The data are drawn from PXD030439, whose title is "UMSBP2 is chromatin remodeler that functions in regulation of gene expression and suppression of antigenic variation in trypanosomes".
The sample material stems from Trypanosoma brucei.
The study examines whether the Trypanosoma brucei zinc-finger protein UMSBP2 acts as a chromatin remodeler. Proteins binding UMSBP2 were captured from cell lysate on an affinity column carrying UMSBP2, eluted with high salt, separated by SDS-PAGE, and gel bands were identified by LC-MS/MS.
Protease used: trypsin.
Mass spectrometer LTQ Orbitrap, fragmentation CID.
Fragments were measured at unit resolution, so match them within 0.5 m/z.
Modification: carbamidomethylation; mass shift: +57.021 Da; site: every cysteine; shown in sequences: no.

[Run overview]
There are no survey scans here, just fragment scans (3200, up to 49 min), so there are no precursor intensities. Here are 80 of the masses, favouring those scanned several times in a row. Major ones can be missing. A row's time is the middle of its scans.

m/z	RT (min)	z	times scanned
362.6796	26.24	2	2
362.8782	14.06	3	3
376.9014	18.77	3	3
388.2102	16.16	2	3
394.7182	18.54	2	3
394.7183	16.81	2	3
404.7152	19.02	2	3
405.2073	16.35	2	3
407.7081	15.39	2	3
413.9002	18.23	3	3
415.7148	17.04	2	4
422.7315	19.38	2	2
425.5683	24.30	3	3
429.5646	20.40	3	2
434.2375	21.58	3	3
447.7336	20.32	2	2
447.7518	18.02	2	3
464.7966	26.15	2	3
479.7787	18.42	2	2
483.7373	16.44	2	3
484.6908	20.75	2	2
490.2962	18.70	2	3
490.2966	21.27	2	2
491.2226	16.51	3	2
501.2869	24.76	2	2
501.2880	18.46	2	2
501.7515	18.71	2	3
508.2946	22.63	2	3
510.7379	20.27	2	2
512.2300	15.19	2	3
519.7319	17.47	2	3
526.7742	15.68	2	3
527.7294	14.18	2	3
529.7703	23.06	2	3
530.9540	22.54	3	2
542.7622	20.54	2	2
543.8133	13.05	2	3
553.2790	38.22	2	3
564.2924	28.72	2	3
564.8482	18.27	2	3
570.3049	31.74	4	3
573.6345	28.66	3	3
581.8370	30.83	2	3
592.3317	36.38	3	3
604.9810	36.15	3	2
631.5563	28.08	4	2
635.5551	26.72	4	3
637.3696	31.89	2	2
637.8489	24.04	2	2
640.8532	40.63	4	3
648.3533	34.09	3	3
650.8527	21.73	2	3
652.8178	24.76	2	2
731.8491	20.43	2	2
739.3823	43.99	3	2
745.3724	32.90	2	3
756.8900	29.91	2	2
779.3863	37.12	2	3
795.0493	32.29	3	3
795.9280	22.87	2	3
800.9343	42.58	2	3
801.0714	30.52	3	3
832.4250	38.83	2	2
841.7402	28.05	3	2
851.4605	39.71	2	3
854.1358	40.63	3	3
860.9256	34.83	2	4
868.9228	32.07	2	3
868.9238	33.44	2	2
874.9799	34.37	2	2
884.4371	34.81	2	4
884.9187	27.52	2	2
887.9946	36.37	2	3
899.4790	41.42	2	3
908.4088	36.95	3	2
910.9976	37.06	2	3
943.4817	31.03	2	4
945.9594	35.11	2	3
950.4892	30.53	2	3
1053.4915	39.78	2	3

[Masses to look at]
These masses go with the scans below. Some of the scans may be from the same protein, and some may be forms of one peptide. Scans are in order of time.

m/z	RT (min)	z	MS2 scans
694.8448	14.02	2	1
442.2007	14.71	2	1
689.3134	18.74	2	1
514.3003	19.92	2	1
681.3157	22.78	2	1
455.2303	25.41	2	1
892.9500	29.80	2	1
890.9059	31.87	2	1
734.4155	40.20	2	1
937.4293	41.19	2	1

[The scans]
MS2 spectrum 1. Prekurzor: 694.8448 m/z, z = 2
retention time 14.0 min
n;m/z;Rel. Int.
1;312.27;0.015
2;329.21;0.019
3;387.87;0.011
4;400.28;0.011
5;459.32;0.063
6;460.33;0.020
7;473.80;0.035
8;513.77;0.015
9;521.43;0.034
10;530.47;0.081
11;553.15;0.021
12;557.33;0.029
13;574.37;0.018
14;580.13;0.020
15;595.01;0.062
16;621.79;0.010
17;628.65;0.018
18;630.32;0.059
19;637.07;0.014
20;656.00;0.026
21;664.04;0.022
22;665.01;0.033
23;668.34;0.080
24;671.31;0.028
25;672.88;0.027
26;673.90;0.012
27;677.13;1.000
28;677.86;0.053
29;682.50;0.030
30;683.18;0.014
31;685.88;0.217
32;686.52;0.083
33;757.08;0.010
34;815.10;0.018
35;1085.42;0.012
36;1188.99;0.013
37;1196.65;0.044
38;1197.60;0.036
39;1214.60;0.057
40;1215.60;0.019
Best match: EAEQLEDDRKR (99%)
Assignments: 459.32 -> y3 | 574.37 -> y4 | 530.47 -> y8++ | 595.01 -> y9++ | 630.32 -> y10++ | 1214.60 -> b10 | 557.33 -> y4-NH3 | 671.31 -> y5-H2O | 521.43 -> y8-H2O++ | 553.15 -> b5-H2O | 682.50 -> b6-H2O | 1196.65 -> b10-H2O | 685.88 -> precursor-H2O++ | 460.33 -> y3 isotope | 1215.60 -> b10 isotope

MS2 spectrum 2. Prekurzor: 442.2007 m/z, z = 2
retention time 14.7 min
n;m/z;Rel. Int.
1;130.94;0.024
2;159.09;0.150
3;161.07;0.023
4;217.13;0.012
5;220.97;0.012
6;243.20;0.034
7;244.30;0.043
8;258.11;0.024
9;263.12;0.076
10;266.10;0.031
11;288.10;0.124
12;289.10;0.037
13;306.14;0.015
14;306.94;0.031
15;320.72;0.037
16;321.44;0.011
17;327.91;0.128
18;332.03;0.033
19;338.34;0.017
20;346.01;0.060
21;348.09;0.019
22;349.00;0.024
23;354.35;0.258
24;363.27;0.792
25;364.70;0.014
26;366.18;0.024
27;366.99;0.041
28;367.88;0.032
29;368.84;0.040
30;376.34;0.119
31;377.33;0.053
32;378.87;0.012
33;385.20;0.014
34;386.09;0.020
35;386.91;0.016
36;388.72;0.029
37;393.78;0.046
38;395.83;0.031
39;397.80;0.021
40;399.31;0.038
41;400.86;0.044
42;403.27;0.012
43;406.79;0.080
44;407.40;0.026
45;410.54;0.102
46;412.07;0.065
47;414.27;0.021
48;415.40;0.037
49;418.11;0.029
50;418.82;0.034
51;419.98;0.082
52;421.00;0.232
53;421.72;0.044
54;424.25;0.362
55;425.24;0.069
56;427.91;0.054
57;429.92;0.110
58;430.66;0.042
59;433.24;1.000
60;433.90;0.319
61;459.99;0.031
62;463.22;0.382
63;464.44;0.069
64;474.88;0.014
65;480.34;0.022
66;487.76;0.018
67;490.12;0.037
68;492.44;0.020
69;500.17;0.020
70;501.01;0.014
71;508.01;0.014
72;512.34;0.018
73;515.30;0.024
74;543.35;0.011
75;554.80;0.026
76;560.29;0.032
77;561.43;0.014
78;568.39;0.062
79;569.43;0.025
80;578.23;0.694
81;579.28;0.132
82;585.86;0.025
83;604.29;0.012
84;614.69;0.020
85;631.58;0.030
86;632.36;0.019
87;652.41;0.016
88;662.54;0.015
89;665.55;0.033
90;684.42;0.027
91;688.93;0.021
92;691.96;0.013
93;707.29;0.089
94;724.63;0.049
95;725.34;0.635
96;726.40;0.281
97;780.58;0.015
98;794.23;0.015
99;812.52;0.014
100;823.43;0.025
Best match: ASFDSSNR (99%)
Assignments: 376.34 -> y3 | 463.22 -> y4 | 578.23 -> y5 | 725.34 -> y6 | 363.27 -> y6++ | 159.09 -> b2 | 560.29 -> y5-H2O | 707.29 -> y6-H2O | 354.35 -> y6-H2O++ | 288.10 -> b3-H2O | 490.12 -> b5-H2O | 433.24 -> precursor-H2O++ | 561.43 -> y5-H2O isotope | 579.28 -> y5 isotope | 726.40 -> y6 isotope

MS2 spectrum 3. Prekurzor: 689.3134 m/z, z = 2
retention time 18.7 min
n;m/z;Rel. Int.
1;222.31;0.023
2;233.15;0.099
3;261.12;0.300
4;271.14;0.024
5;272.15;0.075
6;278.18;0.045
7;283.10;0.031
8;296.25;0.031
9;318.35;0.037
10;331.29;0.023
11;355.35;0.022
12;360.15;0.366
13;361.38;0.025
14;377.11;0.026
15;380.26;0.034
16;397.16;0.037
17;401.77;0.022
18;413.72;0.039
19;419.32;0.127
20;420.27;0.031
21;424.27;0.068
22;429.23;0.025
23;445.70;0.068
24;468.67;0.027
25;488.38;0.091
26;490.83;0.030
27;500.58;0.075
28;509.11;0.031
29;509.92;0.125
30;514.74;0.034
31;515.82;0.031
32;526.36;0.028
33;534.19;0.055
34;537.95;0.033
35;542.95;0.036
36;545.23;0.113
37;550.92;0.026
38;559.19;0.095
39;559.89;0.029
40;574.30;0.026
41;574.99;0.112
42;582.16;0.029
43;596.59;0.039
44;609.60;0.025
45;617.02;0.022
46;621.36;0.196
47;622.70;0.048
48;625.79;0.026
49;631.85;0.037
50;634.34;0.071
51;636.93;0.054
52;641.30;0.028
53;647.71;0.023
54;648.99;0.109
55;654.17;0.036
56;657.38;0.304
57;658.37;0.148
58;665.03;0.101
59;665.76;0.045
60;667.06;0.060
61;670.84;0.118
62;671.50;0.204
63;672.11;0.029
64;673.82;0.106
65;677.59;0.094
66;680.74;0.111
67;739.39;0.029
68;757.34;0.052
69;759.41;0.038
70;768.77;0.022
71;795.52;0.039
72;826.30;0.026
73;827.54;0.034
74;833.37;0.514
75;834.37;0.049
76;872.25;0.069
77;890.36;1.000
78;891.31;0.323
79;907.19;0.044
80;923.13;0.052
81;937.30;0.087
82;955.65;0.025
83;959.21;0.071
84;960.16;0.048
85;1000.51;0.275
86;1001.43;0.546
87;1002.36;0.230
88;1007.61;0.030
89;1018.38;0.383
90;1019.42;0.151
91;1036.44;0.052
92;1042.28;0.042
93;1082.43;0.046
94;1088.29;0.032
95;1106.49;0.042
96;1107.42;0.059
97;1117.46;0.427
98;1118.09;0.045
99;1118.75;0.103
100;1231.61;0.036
Best match: M[Oxidation]IVQGPDSDM[Oxidation]PR (99%)
Assignments: 272.15 -> y2 | 419.32 -> y3 | 534.19 -> y4 | 621.36 -> y5 | 833.37 -> y7 | 890.36 -> y8 | 1018.38 -> y9 | 509.92 -> y9++ | 1117.46 -> y10 | 559.19 -> y10++ | 261.12 -> b2 | 360.15 -> b3 | 488.38 -> b4 | 545.23 -> b5 | 757.34 -> b7 | 1106.49 -> b10 | 1001.43 -> y9-NH3 | 739.39 -> b7-H2O | 826.30 -> b8-H2O | 233.15 -> a2 | 420.27 -> y3 isotope | 834.37 -> y7 isotope | 891.31 -> y8 isotope | 1002.36 -> y9-NH3 isotope | 1019.42 -> y9 isotope

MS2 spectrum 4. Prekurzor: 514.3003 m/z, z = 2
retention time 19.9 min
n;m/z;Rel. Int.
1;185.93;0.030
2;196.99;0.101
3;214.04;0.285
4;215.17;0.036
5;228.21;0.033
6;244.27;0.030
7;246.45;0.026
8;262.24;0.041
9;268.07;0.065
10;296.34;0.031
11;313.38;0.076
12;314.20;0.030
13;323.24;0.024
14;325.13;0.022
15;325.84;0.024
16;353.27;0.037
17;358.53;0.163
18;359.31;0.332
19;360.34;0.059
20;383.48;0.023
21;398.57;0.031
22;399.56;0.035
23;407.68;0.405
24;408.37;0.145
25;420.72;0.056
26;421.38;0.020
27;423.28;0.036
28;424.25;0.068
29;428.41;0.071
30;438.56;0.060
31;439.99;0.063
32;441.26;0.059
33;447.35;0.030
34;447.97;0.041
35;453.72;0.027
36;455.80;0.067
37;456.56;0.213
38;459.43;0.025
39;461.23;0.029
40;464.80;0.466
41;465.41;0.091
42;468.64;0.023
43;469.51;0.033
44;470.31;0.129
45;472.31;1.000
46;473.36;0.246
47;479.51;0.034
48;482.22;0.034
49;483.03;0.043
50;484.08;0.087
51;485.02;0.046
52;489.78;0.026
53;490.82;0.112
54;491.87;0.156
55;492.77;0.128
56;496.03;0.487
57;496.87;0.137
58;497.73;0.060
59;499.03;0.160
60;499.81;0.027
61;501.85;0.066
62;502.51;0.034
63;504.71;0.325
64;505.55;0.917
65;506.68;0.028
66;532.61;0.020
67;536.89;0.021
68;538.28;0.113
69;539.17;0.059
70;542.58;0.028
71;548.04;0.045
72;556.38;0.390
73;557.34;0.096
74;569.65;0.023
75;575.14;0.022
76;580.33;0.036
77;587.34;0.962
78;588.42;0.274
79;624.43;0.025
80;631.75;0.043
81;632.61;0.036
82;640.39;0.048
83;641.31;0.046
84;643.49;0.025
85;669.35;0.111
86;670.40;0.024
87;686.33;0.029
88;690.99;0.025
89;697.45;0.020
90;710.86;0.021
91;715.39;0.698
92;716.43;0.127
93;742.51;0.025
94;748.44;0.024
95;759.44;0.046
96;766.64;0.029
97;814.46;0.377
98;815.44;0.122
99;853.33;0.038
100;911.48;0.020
Best match: VNVKDLPSR (99%)
Assignments: 262.24 -> y2 | 359.31 -> y3 | 472.31 -> y4 | 587.34 -> y5 | 715.39 -> y6 | 358.53 -> y6++ | 814.46 -> y7 | 407.68 -> y7++ | 464.80 -> y8++ | 214.04 -> b2 | 441.26 -> b4 | 556.38 -> b5 | 669.35 -> b6 | 697.45 -> y6-H2O | 911.48 -> y8-NH3 | 196.99 -> b2-NH3 | 423.28 -> b4-H2O | 424.25 -> b4-NH3 | 538.28 -> b5-H2O | 748.44 -> b7-H2O | 505.55 -> precursor-H2O++ | 360.34 -> y3 isotope | 473.36 -> y4 isotope | 557.34 -> b5 isotope | 588.42 -> y5 isotope | 670.40 -> b6 isotope | 716.43 -> y6 isotope | 815.44 -> y7 isotope

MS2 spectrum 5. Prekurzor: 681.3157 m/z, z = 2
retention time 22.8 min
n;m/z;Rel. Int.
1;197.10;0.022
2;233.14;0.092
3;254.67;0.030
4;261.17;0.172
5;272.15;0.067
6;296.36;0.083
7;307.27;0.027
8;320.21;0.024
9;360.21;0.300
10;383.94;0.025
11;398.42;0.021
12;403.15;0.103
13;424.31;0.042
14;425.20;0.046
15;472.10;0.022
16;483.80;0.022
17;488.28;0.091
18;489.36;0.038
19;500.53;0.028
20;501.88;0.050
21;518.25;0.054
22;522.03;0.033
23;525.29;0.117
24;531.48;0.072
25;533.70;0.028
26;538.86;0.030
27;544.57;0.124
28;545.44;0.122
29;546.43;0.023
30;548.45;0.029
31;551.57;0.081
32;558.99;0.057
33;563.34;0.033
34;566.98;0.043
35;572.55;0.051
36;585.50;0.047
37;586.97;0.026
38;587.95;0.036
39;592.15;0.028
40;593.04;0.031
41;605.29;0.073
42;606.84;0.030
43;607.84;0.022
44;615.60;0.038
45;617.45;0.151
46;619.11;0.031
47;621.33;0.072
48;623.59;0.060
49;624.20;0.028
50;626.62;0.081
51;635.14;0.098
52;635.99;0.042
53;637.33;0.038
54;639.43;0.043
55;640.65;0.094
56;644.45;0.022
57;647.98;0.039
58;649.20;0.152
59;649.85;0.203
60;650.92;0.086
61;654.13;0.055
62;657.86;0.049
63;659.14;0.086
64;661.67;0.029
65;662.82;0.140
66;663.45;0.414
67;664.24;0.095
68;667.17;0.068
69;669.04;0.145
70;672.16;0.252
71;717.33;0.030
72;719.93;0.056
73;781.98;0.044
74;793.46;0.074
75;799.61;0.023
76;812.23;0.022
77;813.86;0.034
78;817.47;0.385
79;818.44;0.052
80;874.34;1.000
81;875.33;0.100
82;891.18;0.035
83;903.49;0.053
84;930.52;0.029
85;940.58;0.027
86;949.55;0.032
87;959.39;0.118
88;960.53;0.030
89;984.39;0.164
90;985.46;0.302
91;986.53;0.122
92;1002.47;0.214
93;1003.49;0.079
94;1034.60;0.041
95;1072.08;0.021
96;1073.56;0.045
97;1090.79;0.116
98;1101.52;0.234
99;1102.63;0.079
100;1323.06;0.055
Relative to scan 3, this peptide measures about 16.00 Da lighter. Recurring here: scan 3's b2, b3, b4 and y2. Shifted by that mass: that scan's y3 to 403.15, y4 to 518.25, y5 to 605.29, y7 to 817.47, y8 to 874.34.
Best match: M[Oxidation]IVQGPDSDMPR (99%)
Assignments: 272.15 -> y2 | 403.15 -> y3 | 518.25 -> y4 | 605.29 -> y5 | 817.47 -> y7 | 874.34 -> y8 | 1002.47 -> y9 | 1101.52 -> y10 | 551.57 -> y10++ | 261.17 -> b2 | 360.21 -> b3 | 488.28 -> b4 | 959.39 -> b9 | 984.39 -> y9-H2O | 985.46 -> y9-NH3 | 1073.56 -> b10-NH3 | 233.14 -> a2 | 672.16 -> precursor-H2O++ | 489.36 -> b4 isotope | 818.44 -> y7 isotope | 875.33 -> y8 isotope | 960.53 -> b9 isotope | 986.53 -> y9-NH3 isotope | 1003.49 -> y9 isotope | 1102.63 -> y10 isotope

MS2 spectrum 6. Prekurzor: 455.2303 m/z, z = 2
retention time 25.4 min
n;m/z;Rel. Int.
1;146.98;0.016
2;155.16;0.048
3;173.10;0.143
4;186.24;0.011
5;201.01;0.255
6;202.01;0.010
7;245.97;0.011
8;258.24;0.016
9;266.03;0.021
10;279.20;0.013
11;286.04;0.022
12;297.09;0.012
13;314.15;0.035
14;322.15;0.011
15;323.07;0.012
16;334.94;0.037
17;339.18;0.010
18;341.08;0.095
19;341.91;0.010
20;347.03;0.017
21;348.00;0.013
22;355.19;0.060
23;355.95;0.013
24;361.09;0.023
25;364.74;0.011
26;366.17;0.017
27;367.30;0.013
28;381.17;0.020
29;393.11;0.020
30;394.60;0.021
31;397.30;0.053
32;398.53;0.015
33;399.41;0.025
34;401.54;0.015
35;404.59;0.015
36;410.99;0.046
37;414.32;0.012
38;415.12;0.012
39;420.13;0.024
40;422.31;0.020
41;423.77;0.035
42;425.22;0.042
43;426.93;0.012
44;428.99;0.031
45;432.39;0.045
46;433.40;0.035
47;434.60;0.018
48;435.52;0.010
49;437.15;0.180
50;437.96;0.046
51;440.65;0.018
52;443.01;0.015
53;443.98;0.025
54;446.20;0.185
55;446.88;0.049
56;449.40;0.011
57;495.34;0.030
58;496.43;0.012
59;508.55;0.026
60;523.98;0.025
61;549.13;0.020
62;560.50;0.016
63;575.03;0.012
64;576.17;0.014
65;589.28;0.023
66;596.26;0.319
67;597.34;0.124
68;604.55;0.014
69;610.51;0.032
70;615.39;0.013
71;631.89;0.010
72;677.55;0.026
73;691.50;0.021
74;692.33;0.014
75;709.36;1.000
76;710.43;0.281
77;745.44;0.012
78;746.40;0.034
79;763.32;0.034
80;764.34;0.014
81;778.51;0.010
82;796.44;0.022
Best match: AEIFNGMK (99%)
Assignments: 596.26 -> y5 | 709.36 -> y6 | 355.19 -> y6++ | 201.01 -> b2 | 314.15 -> b3 | 763.32 -> b7 | 173.10 -> a2 | 446.20 -> precursor-H2O++ | 597.34 -> y5 isotope | 710.43 -> y6 isotope | 764.34 -> b7 isotope

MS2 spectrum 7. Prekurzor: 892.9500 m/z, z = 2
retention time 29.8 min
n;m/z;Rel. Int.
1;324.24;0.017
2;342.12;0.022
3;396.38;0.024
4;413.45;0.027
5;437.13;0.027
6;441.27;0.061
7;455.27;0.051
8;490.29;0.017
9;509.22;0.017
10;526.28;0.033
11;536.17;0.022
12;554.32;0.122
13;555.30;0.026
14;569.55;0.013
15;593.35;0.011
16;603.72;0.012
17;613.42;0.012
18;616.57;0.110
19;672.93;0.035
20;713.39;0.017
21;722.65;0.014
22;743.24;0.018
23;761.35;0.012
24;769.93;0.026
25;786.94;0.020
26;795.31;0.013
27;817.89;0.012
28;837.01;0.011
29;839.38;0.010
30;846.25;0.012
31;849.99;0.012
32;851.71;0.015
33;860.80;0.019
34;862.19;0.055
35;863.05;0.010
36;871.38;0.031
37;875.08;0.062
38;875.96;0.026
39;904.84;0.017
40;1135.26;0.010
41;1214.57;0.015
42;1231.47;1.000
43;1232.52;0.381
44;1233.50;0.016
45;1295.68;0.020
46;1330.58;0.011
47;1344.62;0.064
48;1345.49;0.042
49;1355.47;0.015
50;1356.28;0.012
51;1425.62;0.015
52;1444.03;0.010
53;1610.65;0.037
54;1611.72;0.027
Best match: LVEVIPQCNEIEGER (99%)
Assignments: 1231.47 -> y10 | 616.57 -> y10++ | 1344.62 -> y11 | 672.93 -> y11++ | 786.94 -> y13++ | 342.12 -> b3 | 441.27 -> b4 | 554.32 -> b5 | 1295.68 -> b11 | 1610.65 -> b14 | 536.17 -> b5-H2O | 526.28 -> a5 | 555.30 -> b5 isotope | 1232.52 -> y10 isotope | 1345.49 -> y11 isotope | 1611.72 -> b14 isotope

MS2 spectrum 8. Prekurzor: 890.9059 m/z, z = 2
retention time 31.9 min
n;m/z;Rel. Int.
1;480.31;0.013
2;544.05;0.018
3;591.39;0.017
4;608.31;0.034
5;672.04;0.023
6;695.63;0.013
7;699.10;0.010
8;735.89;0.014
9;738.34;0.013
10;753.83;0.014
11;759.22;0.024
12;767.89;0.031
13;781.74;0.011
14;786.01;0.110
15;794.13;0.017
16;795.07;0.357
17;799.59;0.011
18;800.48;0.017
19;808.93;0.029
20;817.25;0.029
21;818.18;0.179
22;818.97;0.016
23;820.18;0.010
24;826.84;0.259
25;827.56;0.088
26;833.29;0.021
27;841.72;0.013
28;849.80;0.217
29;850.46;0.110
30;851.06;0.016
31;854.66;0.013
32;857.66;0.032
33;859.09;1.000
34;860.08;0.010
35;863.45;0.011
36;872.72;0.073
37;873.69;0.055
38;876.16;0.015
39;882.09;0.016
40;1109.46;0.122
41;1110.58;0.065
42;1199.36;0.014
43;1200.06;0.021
Best match: unassigned

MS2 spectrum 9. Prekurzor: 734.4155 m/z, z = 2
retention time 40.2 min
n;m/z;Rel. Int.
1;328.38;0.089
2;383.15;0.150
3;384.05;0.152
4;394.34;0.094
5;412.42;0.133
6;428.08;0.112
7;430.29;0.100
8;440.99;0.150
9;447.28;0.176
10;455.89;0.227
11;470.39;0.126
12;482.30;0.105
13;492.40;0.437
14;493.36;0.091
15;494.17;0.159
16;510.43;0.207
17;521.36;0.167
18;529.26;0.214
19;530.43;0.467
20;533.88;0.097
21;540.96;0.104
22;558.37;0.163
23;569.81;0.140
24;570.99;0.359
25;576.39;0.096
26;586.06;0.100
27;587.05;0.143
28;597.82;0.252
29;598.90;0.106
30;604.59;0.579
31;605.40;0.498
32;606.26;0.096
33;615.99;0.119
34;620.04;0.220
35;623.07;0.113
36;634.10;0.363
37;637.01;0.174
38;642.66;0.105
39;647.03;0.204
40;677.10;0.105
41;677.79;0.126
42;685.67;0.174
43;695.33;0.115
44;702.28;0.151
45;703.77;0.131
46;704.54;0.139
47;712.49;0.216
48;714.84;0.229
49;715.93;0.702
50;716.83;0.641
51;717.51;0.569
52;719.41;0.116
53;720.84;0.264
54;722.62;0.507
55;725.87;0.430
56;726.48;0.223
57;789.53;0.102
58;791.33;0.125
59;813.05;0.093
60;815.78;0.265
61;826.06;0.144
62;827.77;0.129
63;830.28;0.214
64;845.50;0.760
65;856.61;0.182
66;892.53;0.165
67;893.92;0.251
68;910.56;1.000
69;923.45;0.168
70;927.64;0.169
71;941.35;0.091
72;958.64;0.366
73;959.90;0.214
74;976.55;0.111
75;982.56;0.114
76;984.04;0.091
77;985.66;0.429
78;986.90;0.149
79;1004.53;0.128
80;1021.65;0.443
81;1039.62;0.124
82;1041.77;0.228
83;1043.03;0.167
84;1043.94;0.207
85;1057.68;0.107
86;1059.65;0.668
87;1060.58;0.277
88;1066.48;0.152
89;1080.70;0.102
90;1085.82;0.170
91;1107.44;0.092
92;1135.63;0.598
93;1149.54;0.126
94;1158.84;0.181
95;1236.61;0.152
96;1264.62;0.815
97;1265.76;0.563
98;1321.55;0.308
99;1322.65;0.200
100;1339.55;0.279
Best match: [Gln->pyro-Glu]-QALLTLLRENEGK (99%)
Assignments: 447.28 -> y4 | 576.39 -> y5 | 845.50 -> y7 | 958.64 -> y8 | 1059.65 -> y9 | 530.43 -> y9++ | 587.05 -> y10++ | 510.43 -> b5 | 892.53 -> b8 | 1021.65 -> b9 | 1135.63 -> b10 | 1264.62 -> b11 | 1321.55 -> b12 | 492.40 -> b5-H2O | 719.41 -> b7-NH3 | 1004.53 -> b9-NH3 | 482.30 -> a5 | 725.87 -> precursor-H2O++ | 1060.58 -> y9 isotope | 1265.76 -> b11 isotope | 1322.65 -> b12 isotope

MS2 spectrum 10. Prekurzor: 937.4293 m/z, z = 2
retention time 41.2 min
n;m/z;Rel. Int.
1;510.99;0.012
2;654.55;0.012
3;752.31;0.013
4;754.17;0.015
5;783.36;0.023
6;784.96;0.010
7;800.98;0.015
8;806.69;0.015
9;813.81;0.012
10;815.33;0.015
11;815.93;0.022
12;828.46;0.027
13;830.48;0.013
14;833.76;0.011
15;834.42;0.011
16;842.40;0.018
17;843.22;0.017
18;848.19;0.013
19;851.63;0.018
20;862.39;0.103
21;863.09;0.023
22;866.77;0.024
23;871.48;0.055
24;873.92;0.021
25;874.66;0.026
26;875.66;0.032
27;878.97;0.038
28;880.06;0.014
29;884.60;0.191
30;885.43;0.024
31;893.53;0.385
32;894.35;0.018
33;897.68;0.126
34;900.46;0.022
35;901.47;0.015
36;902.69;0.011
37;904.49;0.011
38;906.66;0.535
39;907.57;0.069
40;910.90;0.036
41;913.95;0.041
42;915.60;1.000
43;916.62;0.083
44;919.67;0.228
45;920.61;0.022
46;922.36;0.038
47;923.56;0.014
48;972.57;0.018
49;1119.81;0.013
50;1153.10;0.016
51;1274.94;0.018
Best match: no confident match

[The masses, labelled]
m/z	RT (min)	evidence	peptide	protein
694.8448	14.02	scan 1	EAEQLEDDRKR	Tb07.22O10.840
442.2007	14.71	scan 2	ASFDSSNR	Tb07.22O10.840
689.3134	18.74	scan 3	M[Oxidation]IVQGPDSDM[Oxidation]PR	Probable eukaryotic initiation factor 4A (Q388E8)
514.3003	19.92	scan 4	VNVKDLPSR	Tb07.22O10.840
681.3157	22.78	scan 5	M[Oxidation]IVQGPDSDMPR	Probable eukaryotic initiation factor 4A (Q388E8)
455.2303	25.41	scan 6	AEIFNGMK	Tb07.22O10.840
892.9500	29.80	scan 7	LVEVIPQCNEIEGER	Tb07.22O10.840
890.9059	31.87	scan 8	unlabelled	-
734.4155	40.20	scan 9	[Gln->pyro-Glu]-QALLTLLRENEGK	Probable eukaryotic initiation factor 4A (Q388E8)
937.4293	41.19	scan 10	unlabelled	-

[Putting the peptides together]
- Scans 1, 2, 4, 6 and 7: 5 peptides of Uncharacterized protein (Tb07.22O10.840, Q57XL0). These scans cover residues 95-109, 186-196, 255-263, 269-276 and 301-308 of its 453 residues.
- Scans 3, 5 and 9: 2 peptides of Probable eukaryotic initiation factor 4A (Tb10.61.2130, Q388E8). These scans cover residues 333-344 and 401-413 of its 660 residues.